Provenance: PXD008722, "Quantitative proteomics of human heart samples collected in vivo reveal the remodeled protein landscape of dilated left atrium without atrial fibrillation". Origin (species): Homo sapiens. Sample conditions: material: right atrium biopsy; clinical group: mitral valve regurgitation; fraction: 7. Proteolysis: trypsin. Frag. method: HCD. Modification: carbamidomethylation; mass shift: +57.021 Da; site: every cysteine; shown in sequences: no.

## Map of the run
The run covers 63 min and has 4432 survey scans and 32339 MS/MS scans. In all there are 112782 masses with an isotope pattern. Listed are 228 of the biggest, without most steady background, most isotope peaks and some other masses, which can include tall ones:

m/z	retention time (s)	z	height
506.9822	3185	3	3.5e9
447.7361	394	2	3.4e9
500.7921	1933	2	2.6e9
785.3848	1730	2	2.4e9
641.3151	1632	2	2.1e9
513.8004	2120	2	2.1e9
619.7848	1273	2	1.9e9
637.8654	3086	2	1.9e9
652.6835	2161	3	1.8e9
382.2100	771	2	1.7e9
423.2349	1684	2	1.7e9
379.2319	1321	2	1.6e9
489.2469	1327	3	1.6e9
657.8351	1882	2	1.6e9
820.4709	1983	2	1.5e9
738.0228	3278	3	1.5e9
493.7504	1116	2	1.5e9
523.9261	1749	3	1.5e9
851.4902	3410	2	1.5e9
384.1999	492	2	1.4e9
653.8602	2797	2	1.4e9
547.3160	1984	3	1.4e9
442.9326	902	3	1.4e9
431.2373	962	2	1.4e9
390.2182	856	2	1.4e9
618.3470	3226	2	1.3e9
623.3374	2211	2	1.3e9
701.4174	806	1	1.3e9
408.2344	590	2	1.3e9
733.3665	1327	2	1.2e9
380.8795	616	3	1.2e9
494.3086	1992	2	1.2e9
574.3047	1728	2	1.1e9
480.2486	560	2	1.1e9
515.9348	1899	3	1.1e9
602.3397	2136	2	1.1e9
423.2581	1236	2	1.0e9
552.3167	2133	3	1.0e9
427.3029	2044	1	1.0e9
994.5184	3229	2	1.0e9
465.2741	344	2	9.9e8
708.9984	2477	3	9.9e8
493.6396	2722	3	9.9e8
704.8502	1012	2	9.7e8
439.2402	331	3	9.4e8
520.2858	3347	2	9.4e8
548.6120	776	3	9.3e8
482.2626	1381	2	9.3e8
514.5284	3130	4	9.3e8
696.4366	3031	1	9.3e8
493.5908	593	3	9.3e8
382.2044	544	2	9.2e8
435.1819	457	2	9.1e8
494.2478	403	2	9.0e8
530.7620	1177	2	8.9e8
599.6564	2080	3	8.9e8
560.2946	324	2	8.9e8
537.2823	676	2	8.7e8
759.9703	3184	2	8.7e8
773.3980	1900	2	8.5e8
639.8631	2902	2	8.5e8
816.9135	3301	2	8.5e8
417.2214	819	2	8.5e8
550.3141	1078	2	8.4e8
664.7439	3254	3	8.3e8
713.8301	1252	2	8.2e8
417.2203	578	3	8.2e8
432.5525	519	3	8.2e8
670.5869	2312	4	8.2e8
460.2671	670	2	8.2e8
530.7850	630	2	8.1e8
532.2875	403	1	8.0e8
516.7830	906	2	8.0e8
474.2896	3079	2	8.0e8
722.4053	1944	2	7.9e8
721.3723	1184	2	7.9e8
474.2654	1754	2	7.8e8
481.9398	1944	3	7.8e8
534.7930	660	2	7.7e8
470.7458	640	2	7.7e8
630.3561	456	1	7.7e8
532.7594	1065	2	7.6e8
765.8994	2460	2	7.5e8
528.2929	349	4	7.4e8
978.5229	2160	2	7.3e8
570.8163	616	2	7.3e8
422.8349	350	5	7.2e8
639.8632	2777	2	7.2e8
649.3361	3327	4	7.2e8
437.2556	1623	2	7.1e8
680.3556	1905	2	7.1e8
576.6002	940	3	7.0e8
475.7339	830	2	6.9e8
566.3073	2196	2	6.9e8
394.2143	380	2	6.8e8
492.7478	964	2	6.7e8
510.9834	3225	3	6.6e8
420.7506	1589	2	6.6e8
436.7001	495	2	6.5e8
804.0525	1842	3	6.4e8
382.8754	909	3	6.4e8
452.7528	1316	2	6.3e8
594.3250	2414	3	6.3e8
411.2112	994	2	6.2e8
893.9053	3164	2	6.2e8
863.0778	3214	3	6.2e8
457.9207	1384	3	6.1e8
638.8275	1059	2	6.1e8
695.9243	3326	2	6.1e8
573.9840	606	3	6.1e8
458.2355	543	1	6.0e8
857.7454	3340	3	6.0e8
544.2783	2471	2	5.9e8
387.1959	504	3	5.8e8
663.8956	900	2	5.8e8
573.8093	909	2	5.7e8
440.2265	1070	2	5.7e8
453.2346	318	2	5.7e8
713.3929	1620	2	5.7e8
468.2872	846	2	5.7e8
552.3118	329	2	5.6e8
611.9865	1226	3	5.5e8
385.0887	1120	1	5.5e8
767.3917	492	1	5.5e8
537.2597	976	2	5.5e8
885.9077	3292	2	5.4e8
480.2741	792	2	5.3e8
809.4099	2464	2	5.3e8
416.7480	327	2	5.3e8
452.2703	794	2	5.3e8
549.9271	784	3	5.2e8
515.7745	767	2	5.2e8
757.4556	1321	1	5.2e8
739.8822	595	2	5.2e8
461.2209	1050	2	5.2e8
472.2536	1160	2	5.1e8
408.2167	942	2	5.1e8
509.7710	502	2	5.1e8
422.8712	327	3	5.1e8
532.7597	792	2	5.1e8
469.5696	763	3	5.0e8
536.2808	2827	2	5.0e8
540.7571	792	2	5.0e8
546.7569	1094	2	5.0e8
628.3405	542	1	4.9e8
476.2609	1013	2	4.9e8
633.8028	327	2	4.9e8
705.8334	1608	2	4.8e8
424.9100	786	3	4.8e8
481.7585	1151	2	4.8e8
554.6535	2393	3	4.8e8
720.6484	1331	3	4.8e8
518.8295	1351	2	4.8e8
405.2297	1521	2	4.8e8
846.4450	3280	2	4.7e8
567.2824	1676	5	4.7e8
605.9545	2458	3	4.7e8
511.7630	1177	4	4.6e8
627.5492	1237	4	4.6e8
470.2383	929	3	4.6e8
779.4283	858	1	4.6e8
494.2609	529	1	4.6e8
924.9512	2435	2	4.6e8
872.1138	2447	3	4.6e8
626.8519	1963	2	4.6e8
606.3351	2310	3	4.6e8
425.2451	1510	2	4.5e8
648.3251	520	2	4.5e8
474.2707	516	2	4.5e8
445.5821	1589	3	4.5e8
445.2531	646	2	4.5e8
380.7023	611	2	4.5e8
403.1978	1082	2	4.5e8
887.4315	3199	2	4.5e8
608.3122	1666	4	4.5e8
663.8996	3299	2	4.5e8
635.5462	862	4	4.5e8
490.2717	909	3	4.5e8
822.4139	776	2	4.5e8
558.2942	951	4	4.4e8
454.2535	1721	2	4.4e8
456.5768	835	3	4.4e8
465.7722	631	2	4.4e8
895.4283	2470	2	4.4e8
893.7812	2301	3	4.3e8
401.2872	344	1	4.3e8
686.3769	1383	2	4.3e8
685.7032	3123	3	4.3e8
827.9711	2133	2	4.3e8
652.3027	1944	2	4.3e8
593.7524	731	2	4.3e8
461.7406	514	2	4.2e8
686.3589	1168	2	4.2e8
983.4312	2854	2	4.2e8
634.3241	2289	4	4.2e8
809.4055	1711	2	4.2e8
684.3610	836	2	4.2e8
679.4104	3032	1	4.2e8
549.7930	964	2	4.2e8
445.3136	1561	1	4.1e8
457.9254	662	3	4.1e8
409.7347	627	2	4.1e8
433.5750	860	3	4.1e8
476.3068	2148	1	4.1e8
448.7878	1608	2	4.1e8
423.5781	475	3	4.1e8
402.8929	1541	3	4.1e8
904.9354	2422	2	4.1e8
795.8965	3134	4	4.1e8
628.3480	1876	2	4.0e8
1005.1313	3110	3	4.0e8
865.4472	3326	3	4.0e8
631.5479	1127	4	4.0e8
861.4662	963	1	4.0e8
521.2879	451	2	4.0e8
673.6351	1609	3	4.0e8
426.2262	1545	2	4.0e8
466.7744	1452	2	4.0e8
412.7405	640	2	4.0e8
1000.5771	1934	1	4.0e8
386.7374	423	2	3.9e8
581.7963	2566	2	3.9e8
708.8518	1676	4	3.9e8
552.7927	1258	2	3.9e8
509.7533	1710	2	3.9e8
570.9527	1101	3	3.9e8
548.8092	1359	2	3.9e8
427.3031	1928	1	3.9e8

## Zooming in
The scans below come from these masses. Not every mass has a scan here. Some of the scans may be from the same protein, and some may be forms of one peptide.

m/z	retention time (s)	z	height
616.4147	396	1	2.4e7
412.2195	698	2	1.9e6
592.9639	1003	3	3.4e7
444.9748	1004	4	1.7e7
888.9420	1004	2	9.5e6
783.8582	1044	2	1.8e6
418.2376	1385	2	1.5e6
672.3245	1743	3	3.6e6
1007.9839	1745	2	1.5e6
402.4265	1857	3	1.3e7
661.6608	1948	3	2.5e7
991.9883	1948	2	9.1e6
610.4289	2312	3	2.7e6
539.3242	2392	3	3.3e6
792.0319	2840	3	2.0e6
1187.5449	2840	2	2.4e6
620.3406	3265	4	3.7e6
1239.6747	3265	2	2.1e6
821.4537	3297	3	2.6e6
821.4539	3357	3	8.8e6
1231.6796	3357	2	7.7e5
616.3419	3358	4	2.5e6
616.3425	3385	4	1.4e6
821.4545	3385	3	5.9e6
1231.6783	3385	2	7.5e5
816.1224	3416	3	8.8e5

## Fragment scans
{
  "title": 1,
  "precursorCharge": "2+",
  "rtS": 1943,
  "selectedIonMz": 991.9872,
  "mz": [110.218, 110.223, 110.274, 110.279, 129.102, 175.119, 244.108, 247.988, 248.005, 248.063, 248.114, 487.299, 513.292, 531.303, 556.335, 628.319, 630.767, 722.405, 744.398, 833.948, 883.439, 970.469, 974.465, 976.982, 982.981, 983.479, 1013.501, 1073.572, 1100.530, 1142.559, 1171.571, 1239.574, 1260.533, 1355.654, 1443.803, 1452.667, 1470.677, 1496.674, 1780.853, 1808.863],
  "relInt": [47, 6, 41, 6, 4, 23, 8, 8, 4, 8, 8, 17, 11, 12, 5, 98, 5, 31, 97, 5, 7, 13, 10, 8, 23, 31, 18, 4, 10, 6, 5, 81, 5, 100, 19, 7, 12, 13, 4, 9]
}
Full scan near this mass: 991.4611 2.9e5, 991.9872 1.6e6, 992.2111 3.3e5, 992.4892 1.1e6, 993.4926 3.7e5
Matched peaks: 175.119 y_1; 487.299 y_4; 744.398 y_7; 1013.501 y_10; 1100.530 y_11; 1171.571 y_12; 1355.654 y_14; 1470.677 y_15; 244.108 b_2; 513.292 b_4; 628.319 b_5; 883.439 b_8; 970.469 b_9; 1239.574 b_12; 1496.674 b_15; 1808.863 b_18; 1452.667 y_15-H2O; 1780.853 a_18; 982.981 prec-H2O²⁺; 983.479 prec-NH3²⁺
ID: GWLRDPSASPGDAGEQAIR
Posterior probability: 99%
Source protein: Vinculin (VCL, P18206)

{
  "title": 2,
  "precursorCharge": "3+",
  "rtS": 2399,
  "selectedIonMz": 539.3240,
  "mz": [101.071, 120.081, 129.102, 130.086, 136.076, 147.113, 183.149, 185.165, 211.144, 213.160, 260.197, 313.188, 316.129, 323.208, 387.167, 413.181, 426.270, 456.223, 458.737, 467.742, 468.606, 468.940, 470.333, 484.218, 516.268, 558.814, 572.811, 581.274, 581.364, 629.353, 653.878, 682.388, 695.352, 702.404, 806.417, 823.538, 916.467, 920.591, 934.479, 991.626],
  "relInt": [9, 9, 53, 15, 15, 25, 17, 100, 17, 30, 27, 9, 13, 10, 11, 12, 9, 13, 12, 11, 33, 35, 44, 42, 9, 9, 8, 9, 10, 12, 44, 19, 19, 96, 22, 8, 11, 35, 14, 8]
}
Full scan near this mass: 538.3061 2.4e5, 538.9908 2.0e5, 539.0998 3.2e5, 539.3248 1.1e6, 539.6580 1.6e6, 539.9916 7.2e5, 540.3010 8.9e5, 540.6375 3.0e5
Matched peaks: 147.113 y_1; 260.197 y_2; 470.333 y_4; 823.538 y_7; 920.591 y_8; 991.626 y_9; 653.878 y_11²⁺; 702.404 y_12²⁺; 468.606 y_12³⁺; 213.160 b_2; 129.102 y_1-H2O; 130.086 y_1-NH3; 581.364 y_5-NH3; 185.165 a_2; 183.149 internal PI-CO; 211.144 internal PI; 316.129 internal PW[Dioxidation]; 323.208 internal PPK; 387.167 internal PW[Dioxidation]A; 413.181 internal PPW[Dioxidation]; 484.218 internal PPW[Dioxidation]A; 581.274 internal PPW[Dioxidation]AP; 101.071 immonium Q; 468.940 y_12³⁺ iso1
ID: IVPPW[Dioxidation]APPKQPILK
Posterior probability: 90%
Source protein: Large ribosomal subunit protein mL45 (MRPL45, Q9BRJ2)

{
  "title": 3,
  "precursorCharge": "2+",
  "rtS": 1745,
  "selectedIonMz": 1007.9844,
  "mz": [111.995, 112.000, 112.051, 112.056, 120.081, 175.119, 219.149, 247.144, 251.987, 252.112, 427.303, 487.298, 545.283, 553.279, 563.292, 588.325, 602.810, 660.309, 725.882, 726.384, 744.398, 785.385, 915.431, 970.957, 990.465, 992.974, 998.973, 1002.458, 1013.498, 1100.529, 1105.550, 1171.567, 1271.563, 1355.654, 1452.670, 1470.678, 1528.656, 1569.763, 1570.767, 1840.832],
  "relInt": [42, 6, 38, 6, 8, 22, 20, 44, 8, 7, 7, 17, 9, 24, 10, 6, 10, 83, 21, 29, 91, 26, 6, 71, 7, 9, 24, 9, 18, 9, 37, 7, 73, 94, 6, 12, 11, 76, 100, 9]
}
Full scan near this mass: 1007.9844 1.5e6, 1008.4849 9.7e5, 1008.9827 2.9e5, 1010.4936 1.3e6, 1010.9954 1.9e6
Matched peaks: 175.119 y_1; 487.298 y_4; 744.398 y_7; 1013.498 y_10; 1100.529 y_11; 1171.567 y_12; 1355.654 y_14; 1470.678 y_15; 545.283 b_4; 660.309 b_5; 915.431 b_8; 1002.458 b_9; 1271.563 b_12; 1528.656 b_15; 1840.832 b_18; 726.384 y_7-H2O; 1452.670 y_15-H2O; 970.957 y_18-NH3²⁺; 998.973 prec-H2O²⁺
ID: GW[Dioxidation]LRDPSASPGDAGEQAIR
Posterior probability: 35%
Source protein: Vinculin (VCL, P18206), if the peptide is right

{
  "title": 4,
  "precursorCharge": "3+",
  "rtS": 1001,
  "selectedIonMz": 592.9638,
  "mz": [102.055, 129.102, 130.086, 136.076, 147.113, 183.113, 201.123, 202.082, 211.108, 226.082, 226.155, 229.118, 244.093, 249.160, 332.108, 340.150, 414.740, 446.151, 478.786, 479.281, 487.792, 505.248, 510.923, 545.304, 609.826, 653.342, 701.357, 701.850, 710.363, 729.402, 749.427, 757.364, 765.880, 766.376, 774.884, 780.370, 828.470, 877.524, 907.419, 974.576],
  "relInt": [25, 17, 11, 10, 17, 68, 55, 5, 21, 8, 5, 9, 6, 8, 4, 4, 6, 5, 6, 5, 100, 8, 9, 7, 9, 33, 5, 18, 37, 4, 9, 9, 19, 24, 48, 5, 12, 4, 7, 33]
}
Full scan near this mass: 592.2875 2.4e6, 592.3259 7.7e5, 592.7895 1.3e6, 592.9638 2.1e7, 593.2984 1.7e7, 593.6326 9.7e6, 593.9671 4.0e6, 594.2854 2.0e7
Matched peaks: 147.113 y_1; 749.427 y_6; 877.524 y_7; 974.576 y_8; 487.792 y_8²⁺; 545.304 y_9²⁺; 609.826 y_10²⁺; 653.342 y_11²⁺; 710.363 y_12²⁺; 774.884 y_13²⁺; 229.118 b_2; 129.102 y_1-H2O; 130.086 y_1-NH3; 478.786 y_8-H2O²⁺; 479.281 y_8-NH3²⁺; 701.357 y_12-H2O²⁺; 701.850 y_12-NH3²⁺; 765.880 y_13-H2O²⁺; 766.376 y_13-NH3²⁺; 211.108 b_2-H2O; 340.150 b_3-H2O; 102.055 a_1; 201.123 a_2; 202.082 internal NS; 226.082 internal EN-H2O; 226.155 internal PK; 244.093 internal EN; 332.108 internal SED; 446.151 internal NSED; 729.402 internal PKFREA
ID: EVENSEDPKFREAVK
Posterior probability: 99%
Source protein: Vinculin (VCL, P18206)

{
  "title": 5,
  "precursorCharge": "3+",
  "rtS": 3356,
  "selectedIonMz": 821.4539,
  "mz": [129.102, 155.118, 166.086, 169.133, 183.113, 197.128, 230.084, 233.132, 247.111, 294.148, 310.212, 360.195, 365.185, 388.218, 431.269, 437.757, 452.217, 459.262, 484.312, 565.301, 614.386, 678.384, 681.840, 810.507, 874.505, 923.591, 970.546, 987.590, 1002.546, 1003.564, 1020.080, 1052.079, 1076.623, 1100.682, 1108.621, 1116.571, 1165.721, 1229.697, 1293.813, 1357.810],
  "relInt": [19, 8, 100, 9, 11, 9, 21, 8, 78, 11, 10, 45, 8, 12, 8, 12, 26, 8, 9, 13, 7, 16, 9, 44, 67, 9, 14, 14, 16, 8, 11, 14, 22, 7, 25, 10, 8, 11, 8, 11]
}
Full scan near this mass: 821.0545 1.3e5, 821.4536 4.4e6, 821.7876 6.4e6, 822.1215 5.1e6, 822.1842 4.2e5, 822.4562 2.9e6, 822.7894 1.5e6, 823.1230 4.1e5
Matched peaks: 294.148 y_2; 365.185 y_3; 452.217 y_4; 565.301 y_5; 678.384 y_6; 874.505 y_8; 437.757 y_8²⁺; 987.590 y_9; 1100.682 y_10; 1357.810 y_12; 1002.546 y_18²⁺; 1052.079 y_19²⁺; 1108.621 y_20²⁺; 247.111 b_2; 360.195 b_3; 459.262 b_4; 681.840 b_12²⁺; 129.102 y_1-H2O; 388.218 y_4-CH4SO; 614.386 y_6-CH4SO; 810.507 y_8-CH4SO; 923.591 y_9-CH4SO; 1165.721 y_11-CH4SO; 1293.813 y_12-CH4SO; 970.546 y_18-CH4SO²⁺; 1020.080 y_19-CH4SO²⁺; 1076.623 y_20-CH4SO²⁺; 183.113 b_2-CH4SO; 431.269 a_4; 169.133 internal PV-CO; 197.128 internal PV; 310.212 internal LPV; 484.312 internal KELL
ID: VM[Oxidation]LVNSMNTVKELLPVLISAM[Oxidation]K
Posterior probability: 99%
Source protein: Vinculin (VCL, P18206)

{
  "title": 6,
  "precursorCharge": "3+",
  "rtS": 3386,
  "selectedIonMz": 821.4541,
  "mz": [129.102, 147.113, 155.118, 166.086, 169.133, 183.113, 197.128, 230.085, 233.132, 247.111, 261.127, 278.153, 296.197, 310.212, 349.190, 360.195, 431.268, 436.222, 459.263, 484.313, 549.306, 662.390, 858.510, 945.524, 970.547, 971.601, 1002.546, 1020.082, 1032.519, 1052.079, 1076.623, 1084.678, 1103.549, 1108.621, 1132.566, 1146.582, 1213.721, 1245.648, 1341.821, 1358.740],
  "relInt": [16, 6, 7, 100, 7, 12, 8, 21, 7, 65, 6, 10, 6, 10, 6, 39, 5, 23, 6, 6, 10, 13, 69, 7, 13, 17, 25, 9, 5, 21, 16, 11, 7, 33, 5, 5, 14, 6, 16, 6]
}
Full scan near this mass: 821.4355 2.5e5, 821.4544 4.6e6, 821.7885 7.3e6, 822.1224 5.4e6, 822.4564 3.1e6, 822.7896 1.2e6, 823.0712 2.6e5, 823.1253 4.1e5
The same precursor as scan 5. A modification may sit on another residue here, which would move the fragments between the two sites. The peaks in common include that scan's b_2, b_3, b_4, y_18²⁺, y_19²⁺ and y_20²⁺.
Matched peaks: 147.113 y_1; 278.153 y_2; 349.190 y_3; 436.222 y_4; 549.306 y_5; 662.390 y_6; 858.510 y_8; 971.601 y_9; 1084.678 y_10; 1213.721 y_11; 1341.821 y_12; 945.524 y_17²⁺; 1002.546 y_18²⁺; 1052.079 y_19²⁺; 1108.621 y_20²⁺; 247.111 b_2; 360.195 b_3; 459.263 b_4; 129.102 y_1-H2O; 261.127 y_2-NH3; 970.547 y_18-CH4SO²⁺; 1020.082 y_19-CH4SO²⁺; 1076.623 y_20-CH4SO²⁺; 183.113 b_2-CH4SO; 296.197 b_3-CH4SO; 431.268 a_4; 169.133 internal PV-CO; 197.128 internal PV; 310.212 internal LPV; 484.313 internal KELL
ID: VM[Oxidation]LVNSM[Oxidation]NTVKELLPVLISAMK
Posterior probability: 99%
Source protein: Vinculin (VCL, P18206)

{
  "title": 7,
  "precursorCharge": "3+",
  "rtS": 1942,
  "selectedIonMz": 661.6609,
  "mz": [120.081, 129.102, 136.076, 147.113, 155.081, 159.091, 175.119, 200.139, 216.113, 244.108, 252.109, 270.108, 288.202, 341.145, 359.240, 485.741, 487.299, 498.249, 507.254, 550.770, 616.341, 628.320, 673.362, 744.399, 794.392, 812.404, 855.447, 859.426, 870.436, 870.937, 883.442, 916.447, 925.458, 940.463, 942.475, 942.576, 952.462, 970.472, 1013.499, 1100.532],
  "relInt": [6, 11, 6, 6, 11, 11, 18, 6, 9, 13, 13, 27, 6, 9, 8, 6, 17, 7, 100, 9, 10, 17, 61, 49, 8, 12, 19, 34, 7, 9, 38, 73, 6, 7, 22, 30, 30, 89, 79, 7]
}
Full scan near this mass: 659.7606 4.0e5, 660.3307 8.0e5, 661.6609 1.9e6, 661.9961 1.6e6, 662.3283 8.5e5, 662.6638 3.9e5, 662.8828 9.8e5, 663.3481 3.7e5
Same neutral mass as scan 1, at another charge and at about the same time. The peaks in common include scan 1's b_5, b_8, b_9, y_1, y_4, y_7, y_10 and y_11.
Matched peaks: 175.119 y_1; 288.202 y_2; 359.240 y_3; 487.299 y_4; 616.341 y_5; 673.362 y_6; 744.399 y_7; 859.426 y_8; 916.447 y_9; 1013.499 y_10; 507.254 y_10²⁺; 1100.532 y_11; 550.770 y_11²⁺; 870.436 y_17²⁺; 244.108 b_2; 628.320 b_5; 812.404 b_7; 883.442 b_8; 970.472 b_9; 485.741 b_9²⁺; 498.249 y_10-H2O²⁺; 794.392 b_7-H2O; 952.462 b_9-H2O; 216.113 a_2; 855.447 a_8; 942.475 a_9; 155.081 internal PG; 270.108 internal PGD; 341.145 internal PGDA; 159.091 immonium W; 870.937 y_17²⁺ iso1
ID: GWLRDPSASPGDAGEQAIR
Posterior probability: 99%
Source protein: Vinculin (VCL, P18206)

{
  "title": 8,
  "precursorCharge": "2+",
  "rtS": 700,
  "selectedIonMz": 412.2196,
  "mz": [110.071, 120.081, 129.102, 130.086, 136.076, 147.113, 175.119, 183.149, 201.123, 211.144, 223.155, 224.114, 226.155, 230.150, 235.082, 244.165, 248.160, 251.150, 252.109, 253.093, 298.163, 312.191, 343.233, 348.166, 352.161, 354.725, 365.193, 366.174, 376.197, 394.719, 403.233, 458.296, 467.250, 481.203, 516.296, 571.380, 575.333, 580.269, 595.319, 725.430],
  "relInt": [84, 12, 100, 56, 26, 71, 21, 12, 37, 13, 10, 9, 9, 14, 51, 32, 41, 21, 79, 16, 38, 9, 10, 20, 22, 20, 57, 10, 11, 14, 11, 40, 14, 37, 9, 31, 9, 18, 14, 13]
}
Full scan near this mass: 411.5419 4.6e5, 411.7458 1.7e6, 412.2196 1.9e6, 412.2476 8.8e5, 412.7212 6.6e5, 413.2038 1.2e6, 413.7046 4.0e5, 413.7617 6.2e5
Matched peaks: 147.113 y_1; 244.165 y_2; 343.233 y_3; 595.319 y_5; 298.163 y_5²⁺; 366.174 b_3; 481.203 b_4; 580.269 b_5; 129.102 y_1-H2O; 130.086 y_1-NH3; 226.155 y_2-H2O; 348.166 b_3-H2O; 201.123 a_2; 352.161 internal HDV; 110.071 immonium H
ID: DLHDVPK
Posterior probability: 99%
Source protein: Protein arginine methyltransferase NDUFAF7, mitochondrial (NDUFAF7, Q7L592)
Apparently also in the isolation window: NHLPLTK/2 at m/z 411.75, with 248.160 y_2; 252.109 b_2; 365.193 b_3; 458.296 y_4; 571.380 y_5; 575.333 b_5

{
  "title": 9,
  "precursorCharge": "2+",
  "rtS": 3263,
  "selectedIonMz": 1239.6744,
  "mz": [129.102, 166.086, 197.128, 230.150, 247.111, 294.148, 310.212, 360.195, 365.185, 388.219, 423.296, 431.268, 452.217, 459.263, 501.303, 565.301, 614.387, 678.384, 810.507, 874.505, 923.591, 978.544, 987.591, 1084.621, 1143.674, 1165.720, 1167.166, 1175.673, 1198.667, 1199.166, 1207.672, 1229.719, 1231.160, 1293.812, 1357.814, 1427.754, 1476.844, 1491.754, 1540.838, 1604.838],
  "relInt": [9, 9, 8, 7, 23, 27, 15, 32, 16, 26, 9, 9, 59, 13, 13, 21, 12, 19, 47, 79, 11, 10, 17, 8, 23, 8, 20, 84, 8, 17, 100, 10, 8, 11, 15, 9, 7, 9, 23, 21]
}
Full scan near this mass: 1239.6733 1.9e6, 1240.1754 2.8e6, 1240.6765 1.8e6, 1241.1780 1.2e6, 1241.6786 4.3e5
Matched peaks: 294.148 y_2; 365.185 y_3; 452.217 y_4; 565.301 y_5; 678.384 y_6; 874.505 y_8; 987.591 y_9; 1229.719 y_11; 1357.814 y_12; 1491.754 b_13; 1604.838 b_14; 129.102 y_1-H2O; 230.150 y_2-CH4SO; 388.219 y_4-CH4SO; 501.303 y_5-CH4SO; 614.387 y_6-CH4SO; 810.507 y_8-CH4SO; 923.591 y_9-CH4SO; 1165.720 y_11-CH4SO; 1293.812 y_12-CH4SO; 1207.672 prec-CH4SO²⁺; 1231.160 prec-NH3²⁺; 310.212 internal LPV; 423.296 internal LLPV
ID: VMLVNSM[Dioxidation]NTVKELLPVLISAM[Oxidation]K
Posterior probability: 25%
Not ruled out: VM[Dioxidation]LVNSMNTVKELLPVLISAM[Oxidation]K - 10%
Source protein: Vinculin (VCL, P18206), if the peptide is right

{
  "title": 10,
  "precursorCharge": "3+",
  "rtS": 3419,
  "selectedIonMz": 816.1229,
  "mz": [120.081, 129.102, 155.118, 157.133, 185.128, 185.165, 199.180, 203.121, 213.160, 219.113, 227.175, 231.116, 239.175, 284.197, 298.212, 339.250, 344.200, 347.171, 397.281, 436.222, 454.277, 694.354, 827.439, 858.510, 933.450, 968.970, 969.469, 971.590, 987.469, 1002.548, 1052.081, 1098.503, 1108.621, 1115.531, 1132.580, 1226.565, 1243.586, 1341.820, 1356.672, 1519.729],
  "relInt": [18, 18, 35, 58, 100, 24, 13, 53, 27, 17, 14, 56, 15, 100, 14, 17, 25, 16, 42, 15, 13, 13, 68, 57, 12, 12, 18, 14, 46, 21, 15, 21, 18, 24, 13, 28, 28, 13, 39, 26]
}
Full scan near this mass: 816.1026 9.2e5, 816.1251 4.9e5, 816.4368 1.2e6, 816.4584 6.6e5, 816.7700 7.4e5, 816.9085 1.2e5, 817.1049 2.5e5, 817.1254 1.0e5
Relative to scan 5, this peptide measures about 15.99 Da lighter. The peaks in common include that scan's y_18²⁺, y_19²⁺ and y_20²⁺. Shifted by that mass: that scan's b_2 to 231.116, b_3 to 344.200, y_4 to 436.222, y_8 to 858.510, y_9 to 971.590.
Matched peaks: 436.222 y_4; 858.510 y_8; 971.590 y_9; 1341.820 y_12; 1002.548 y_18²⁺; 1052.081 y_19²⁺; 1108.621 y_20²⁺; 231.116 b_2; 344.200 b_3; 129.102 y_1-H2O; 203.121 a_2
ID: VMLVNSM[Oxidation]NTVKELLPVLISAMK
Posterior probability: 90%
Source protein: Vinculin (VCL, P18206)

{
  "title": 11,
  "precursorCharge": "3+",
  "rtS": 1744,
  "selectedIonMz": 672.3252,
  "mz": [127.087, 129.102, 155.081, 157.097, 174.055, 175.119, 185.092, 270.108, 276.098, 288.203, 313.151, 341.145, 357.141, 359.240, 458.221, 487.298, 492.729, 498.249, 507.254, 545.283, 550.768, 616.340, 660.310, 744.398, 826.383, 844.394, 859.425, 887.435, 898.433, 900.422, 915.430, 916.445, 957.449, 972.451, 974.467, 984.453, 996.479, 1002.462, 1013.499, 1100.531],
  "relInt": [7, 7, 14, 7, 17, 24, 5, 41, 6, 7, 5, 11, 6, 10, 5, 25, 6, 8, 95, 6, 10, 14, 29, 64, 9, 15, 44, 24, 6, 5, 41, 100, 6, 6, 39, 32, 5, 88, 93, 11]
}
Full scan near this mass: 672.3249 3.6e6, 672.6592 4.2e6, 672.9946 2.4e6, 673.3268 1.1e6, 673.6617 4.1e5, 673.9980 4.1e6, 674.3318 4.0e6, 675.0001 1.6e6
Against scan 7, the neutral mass is about 31.99 Da heavier. Shared peaks include scan 7's y_5, y_7, y_8, y_9, y_10, y_10²⁺, y_11 and y_11²⁺. Shifted by that mass: scan 7's b_2 to 276.098, b_5 to 660.310, b_7 to 844.394, b_8 to 915.430, b_9 to 1002.462.
Matched peaks: 175.119 y_1; 288.203 y_2; 359.240 y_3; 487.298 y_4; 616.340 y_5; 744.398 y_7; 859.425 y_8; 916.445 y_9; 1013.499 y_10; 507.254 y_10²⁺; 1100.531 y_11; 550.768 y_11²⁺; 276.098 b_2; 545.283 b_4; 660.310 b_5; 844.394 b_7; 915.430 b_8; 458.221 b_8²⁺; 1002.462 b_9; 898.433 y_9-H2O; 996.479 y_10-NH3; 498.249 y_10-H2O²⁺; 826.383 b_7-H2O; 984.453 b_9-H2O; 492.729 b_9-H2O²⁺; 887.435 a_8; 974.467 a_9; 127.087 internal PG-CO; 155.081 internal PG; 157.097 internal PS-CO; 185.092 internal PS; 270.108 internal PGD; 313.151 internal ASPG; 341.145 internal PGDA; 357.141 internal SPGD
ID: GW[Dioxidation]LRDPSASPGDAGEQAIR
Posterior probability: 85%
Source protein: Vinculin (VCL, P18206)

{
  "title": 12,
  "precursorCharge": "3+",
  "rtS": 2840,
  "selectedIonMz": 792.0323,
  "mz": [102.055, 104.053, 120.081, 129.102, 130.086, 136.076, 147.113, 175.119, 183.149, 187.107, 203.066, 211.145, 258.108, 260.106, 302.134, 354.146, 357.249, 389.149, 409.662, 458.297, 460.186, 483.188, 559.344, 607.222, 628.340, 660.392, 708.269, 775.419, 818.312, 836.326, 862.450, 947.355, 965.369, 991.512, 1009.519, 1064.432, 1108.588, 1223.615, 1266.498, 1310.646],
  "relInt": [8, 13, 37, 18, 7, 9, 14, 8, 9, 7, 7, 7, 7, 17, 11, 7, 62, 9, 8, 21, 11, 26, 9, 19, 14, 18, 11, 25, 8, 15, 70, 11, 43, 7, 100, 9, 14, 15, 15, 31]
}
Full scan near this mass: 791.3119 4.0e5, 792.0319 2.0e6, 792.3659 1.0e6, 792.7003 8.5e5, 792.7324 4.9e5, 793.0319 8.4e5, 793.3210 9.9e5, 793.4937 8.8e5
Matched peaks: 147.113 y_1; 357.249 y_3; 458.297 y_4; 559.344 y_5; 660.392 y_6; 775.419 y_7; 862.450 y_8; 1009.519 y_9; 1108.588 y_10; 1223.615 y_11; 1310.646 y_12; 260.106 b_2; 389.149 b_3; 460.186 b_4; 607.222 b_5; 708.269 b_6; 836.326 b_7; 965.369 b_8; 1064.432 b_9; 1266.498 b_11; 129.102 y_1-H2O; 130.086 y_1-NH3; 991.512 y_9-H2O; 818.312 b_7-H2O; 947.355 b_8-H2O; 183.149 internal PI-CO; 187.107 internal VS; 203.066 internal SD; 211.145 internal PI; 258.108 internal QE; 302.134 internal VSD; 102.055 immonium E; 104.053 immonium M; 120.081 immonium F
ID: MQEAM[Oxidation]TQEVSDVFSDTTTPIK
Posterior probability: 99%
Source protein: Vinculin (VCL, P18206)

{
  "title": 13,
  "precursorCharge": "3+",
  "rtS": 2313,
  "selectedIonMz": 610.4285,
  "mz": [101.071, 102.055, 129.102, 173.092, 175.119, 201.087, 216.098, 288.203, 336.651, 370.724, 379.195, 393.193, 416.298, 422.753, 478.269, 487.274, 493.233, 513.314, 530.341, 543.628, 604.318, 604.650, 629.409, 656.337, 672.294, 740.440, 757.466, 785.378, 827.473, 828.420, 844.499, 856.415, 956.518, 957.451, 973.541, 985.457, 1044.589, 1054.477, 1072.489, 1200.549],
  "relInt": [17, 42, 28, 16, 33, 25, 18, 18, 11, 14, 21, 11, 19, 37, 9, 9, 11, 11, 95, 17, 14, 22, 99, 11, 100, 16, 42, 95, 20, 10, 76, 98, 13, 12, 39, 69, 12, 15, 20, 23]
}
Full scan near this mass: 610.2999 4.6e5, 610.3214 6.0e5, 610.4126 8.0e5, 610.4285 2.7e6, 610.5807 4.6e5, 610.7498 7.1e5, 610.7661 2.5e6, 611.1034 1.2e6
Matched peaks: no ion series assigned
ID: no peptide assigned

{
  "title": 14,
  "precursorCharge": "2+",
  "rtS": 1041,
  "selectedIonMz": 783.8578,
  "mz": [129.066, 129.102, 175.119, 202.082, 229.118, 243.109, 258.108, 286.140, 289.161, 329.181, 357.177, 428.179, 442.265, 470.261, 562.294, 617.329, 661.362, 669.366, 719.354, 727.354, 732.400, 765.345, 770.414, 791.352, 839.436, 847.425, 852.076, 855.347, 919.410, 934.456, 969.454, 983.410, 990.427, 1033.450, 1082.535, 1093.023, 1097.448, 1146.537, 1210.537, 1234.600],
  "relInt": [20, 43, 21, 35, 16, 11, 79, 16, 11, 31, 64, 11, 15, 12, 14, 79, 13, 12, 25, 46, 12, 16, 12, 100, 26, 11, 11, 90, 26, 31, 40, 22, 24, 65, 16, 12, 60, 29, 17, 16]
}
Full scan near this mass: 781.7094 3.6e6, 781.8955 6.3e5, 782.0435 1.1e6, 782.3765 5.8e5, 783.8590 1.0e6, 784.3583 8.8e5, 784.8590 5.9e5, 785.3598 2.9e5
Matched peaks: 175.119 y_1; 855.347 y_7; 428.179 y_7²⁺; 983.410 y_8; 1097.448 y_9; 1210.537 y_10; 129.066 b_2; 258.108 b_3; 357.177 b_4; 470.261 b_5; 791.352 y_7-CH4SO; 919.410 y_8-CH4SO; 1033.450 y_9-CH4SO; 1146.537 y_10-CH4SO; 329.181 a_4; 442.265 a_5; 286.140 internal GEV
ID: AGEVINQPM[Dioxidation]MM[Oxidation]AAR
Posterior probability: 30%
Not ruled out: AGEVINQPM[Dioxidation]M[Oxidation]MAAR - 30%; AGEVINQPMM[Dioxidation]M[Oxidation]AAR - 25%
Source protein: Vinculin (VCL, P18206)

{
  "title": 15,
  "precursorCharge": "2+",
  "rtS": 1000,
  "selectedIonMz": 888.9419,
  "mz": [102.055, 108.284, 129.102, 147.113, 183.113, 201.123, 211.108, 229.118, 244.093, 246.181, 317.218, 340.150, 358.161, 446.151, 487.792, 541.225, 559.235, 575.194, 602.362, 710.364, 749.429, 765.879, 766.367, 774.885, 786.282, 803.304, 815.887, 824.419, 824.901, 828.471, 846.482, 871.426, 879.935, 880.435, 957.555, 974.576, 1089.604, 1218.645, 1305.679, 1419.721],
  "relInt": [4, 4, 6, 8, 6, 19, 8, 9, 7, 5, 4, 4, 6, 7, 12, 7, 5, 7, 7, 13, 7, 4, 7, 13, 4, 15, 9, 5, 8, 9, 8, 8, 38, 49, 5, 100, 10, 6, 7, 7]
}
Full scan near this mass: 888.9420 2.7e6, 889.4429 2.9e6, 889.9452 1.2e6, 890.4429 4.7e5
The same neutral mass as scan 4, at another charge and at about the same time. The peaks in common include that scan's b_2, y_1, y_6, y_8, y_8²⁺, y_12²⁺ and y_13²⁺.
Matched peaks: 147.113 y_1; 246.181 y_2; 317.218 y_3; 602.362 y_5; 749.429 y_6; 974.576 y_8; 487.792 y_8²⁺; 1089.604 y_9; 1218.645 y_10; 1305.679 y_11; 1419.721 y_12; 710.364 y_12²⁺; 774.885 y_13²⁺; 824.419 y_14²⁺; 229.118 b_2; 358.161 b_3; 559.235 b_5; 803.304 b_7; 815.887 b_14²⁺; 129.102 y_1-H2O; 957.555 y_8-NH3; 765.879 y_13-H2O²⁺; 211.108 b_2-H2O; 340.150 b_3-H2O; 541.225 b_5-H2O; 786.282 b_7-NH3; 102.055 a_1; 201.123 a_2; 879.935 prec-H2O²⁺; 880.435 prec-NH3²⁺; 244.093 internal EN; 446.151 internal NSED
ID: EVENSEDPKFREAVK
Posterior probability: 99%
Source protein: Vinculin (VCL, P18206)

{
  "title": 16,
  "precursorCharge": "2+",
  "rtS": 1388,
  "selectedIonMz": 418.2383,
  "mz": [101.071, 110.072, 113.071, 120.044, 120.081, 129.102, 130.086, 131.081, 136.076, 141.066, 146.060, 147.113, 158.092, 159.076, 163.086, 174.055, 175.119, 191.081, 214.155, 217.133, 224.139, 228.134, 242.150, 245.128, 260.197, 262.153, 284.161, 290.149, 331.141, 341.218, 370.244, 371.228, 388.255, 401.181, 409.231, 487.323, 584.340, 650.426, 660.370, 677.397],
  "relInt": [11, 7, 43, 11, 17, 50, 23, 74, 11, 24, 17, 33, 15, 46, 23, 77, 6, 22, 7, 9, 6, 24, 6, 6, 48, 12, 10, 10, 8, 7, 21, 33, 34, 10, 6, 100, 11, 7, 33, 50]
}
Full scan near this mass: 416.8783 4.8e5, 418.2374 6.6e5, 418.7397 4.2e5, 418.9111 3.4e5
Matched peaks: 147.113 y_1; 260.197 y_2; 388.255 y_3; 487.323 y_4; 677.397 y_5; 159.076 b_2; 129.102 y_1-H2O; 130.086 y_1-NH3; 370.244 y_3-H2O; 371.228 y_3-NH3; 660.370 y_5-NH3; 141.066 b_2-H2O; 331.141 b_3-H2O; 131.081 a_2; 409.231 prec-H2O²⁺; 214.155 internal QL-CO; 228.134 internal VQ; 242.150 internal QL; 262.153 internal W[Trp->Kynurenin]V-CO; 290.149 internal W[Trp->Kynurenin]V; 341.218 internal VQL; 101.071 immonium Q
ID: GTW[Trp->Kynurenin]VQLK
Posterior probability: 90%
Source protein: Large ribosomal subunit protein eL21 (RPL21, P46778)

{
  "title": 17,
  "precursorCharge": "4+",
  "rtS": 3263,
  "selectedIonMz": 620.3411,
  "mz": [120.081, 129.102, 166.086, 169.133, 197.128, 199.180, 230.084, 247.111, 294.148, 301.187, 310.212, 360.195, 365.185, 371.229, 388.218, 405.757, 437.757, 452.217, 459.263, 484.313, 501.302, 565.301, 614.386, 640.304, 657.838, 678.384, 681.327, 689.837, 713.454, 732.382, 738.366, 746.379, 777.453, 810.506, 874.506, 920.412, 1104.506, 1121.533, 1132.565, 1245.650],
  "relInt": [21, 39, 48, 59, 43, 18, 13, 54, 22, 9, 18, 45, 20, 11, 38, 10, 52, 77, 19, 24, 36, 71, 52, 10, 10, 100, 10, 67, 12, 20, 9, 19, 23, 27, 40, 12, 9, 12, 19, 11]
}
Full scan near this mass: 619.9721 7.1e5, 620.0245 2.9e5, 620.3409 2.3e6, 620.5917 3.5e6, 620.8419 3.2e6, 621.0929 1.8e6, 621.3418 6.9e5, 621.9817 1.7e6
Matched peaks: 294.148 y_2; 365.185 y_3; 452.217 y_4; 565.301 y_5; 678.384 y_6; 777.453 y_7; 874.506 y_8; 437.757 y_8²⁺; 1121.533 b_10; 689.837 b_12²⁺; 746.379 b_13²⁺; 129.102 y_1-H2O; 301.187 y_3-CH4SO; 388.218 y_4-CH4SO; 501.302 y_5-CH4SO; 614.386 y_6-CH4SO; 713.454 y_7-CH4SO; 810.506 y_8-CH4SO; 405.757 y_8-CH4SO²⁺; 1104.506 b_10-NH3; 681.327 b_12-NH3²⁺; 169.133 internal PV-CO; 197.128 internal PV; 310.212 internal LPV; 371.229 internal KEL; 484.313 internal KELL
ID: VMLVNSM[Dioxidation]NTVKELLPVLISAM[Oxidation]K
Posterior probability: 20%
Not ruled out: VM[Dioxidation]LVNSMNTVKELLPVLISAM[Oxidation]K - 15%
Source protein: Vinculin (VCL, P18206), if the peptide is right

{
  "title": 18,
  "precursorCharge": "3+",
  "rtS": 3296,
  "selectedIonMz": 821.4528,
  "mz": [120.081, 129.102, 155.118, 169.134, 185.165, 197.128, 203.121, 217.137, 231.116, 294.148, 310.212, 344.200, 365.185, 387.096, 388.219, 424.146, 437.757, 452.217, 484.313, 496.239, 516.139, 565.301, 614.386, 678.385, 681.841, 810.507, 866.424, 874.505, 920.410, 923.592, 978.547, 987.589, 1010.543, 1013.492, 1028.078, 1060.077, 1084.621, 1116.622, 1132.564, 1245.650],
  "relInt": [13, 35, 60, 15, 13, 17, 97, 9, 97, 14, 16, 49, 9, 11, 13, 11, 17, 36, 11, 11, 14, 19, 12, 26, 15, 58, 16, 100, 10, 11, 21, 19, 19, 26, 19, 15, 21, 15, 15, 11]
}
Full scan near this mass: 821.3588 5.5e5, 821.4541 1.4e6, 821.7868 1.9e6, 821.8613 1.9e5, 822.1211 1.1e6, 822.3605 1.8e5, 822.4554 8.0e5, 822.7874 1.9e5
Same precursor as scan 5. A modification may sit on another residue here, which would move the fragments between the two sites. Recurring here: scan 5's y_2, y_3, y_4, y_5, y_6, y_8, y_8²⁺ and y_9.
Matched peaks: 294.148 y_2; 365.185 y_3; 452.217 y_4; 565.301 y_5; 678.385 y_6; 874.505 y_8; 437.757 y_8²⁺; 987.589 y_9; 1010.543 y_18²⁺; 1060.077 y_19²⁺; 1116.622 y_20²⁺; 231.116 b_2; 344.200 b_3; 681.841 b_12²⁺; 129.102 y_1-H2O; 388.219 y_4-CH4SO; 614.386 y_6-CH4SO; 810.507 y_8-CH4SO; 923.592 y_9-CH4SO; 978.547 y_18-CH4SO²⁺; 1028.078 y_19-CH4SO²⁺; 1084.621 y_20-CH4SO²⁺; 203.121 a_2; 169.134 internal PV-CO; 197.128 internal PV; 310.212 internal LPV; 484.313 internal KELL
ID: VMLVNSM[Oxidation]NTVKELLPVLISAM[Oxidation]K
Posterior probability: 99%
Source protein: Vinculin (VCL, P18206)

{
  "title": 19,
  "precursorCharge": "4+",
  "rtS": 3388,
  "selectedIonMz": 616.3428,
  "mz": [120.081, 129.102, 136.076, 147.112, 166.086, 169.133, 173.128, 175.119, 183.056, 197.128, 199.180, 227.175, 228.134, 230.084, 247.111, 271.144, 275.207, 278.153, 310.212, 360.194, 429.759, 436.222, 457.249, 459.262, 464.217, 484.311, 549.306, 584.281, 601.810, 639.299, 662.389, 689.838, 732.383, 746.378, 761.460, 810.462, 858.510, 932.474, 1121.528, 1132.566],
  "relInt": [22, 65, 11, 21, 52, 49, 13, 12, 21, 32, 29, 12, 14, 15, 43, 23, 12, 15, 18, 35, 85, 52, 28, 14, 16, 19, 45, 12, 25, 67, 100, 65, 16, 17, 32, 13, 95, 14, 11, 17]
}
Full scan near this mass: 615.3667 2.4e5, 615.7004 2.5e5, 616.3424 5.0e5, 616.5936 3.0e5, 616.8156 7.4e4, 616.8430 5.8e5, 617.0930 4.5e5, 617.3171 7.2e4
Same neutral mass as scan 6, at another charge and at about the same time. The peaks in common include that scan's b_3, b_4, y_1, y_2, y_4, y_5, y_6 and y_8.
Matched peaks: 147.112 y_1; 278.153 y_2; 436.222 y_4; 549.306 y_5; 662.389 y_6; 761.460 y_7; 858.510 y_8; 429.759 y_8²⁺; 247.111 b_2; 360.194 b_3; 459.262 b_4; 1121.528 b_10; 689.838 b_12²⁺; 746.378 b_13²⁺; 129.102 y_1-H2O; 169.133 internal PV-CO; 197.128 internal PV; 199.180 internal LL-CO; 227.175 internal LL; 310.212 internal LPV; 484.311 internal KELL
ID: VM[Oxidation]LVNSM[Oxidation]NTVKELLPVLISAMK
Posterior probability: 99%
Source protein: Vinculin (VCL, P18206)

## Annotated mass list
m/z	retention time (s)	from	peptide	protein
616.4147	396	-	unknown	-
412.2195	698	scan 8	DLHDVPK	NDUFAF7
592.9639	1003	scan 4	EVENSEDPKFREAVK	VCL
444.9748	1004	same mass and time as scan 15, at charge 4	EVENSEDPKFREAVK	VCL
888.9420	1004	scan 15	EVENSEDPKFREAVK	VCL
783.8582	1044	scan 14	AGEVINQPM[Dioxidation]MM[Oxidation]AAR (site uncertain)	VCL
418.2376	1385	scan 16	GTW[Trp->Kynurenin]VQLK	RPL21
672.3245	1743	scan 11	GW[Dioxidation]LRDPSASPGDAGEQAIR	VCL
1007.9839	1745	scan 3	GW[Dioxidation]LRDPSASPGDAGEQAIR (only a guess)	VCL, if the peptide is right
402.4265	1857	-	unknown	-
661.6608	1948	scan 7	GWLRDPSASPGDAGEQAIR	VCL
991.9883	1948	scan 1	GWLRDPSASPGDAGEQAIR	VCL
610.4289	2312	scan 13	unknown	-
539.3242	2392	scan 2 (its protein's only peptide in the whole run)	IVPPW[Dioxidation]APPKQPILK	MRPL45 (rests on one peptide)
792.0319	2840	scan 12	MQEAM[Oxidation]TQEVSDVFSDTTTPIK	VCL
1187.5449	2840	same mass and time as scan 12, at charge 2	MQEAM[Oxidation]TQEVSDVFSDTTTPIK	VCL
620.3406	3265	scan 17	VMLVNSM[Dioxidation]NTVKELLPVLISAM[Oxidation]K (only a guess)	VCL, if the peptide is right
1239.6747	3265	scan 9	VMLVNSM[Dioxidation]NTVKELLPVLISAM[Oxidation]K (only a guess)	VCL, if the peptide is right
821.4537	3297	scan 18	VMLVNSM[Oxidation]NTVKELLPVLISAM[Oxidation]K	VCL
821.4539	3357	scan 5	VM[Oxidation]LVNSMNTVKELLPVLISAM[Oxidation]K	VCL
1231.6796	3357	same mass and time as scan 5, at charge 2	VM[Oxidation]LVNSMNTVKELLPVLISAM[Oxidation]K	VCL
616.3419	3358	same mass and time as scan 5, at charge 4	VM[Oxidation]LVNSMNTVKELLPVLISAM[Oxidation]K	VCL
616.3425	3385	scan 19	VM[Oxidation]LVNSM[Oxidation]NTVKELLPVLISAMK	VCL
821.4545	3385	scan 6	VM[Oxidation]LVNSM[Oxidation]NTVKELLPVLISAMK	VCL
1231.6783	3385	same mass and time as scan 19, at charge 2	VM[Oxidation]LVNSM[Oxidation]NTVKELLPVLISAMK	VCL
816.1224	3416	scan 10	VMLVNSM[Oxidation]NTVKELLPVLISAMK	VCL

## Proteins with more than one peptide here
- Scans 1, 4, 5, 6, 7, 10, 11, 12, 14, 15, 18 and 19: 5 peptides of Vinculin (VCL, P18206). These scans cover residues 189-210, 282-300, 587-607, 770-784 and 890-903 of its 1134 residues. Scans 3, 9 and 17 may belong here too.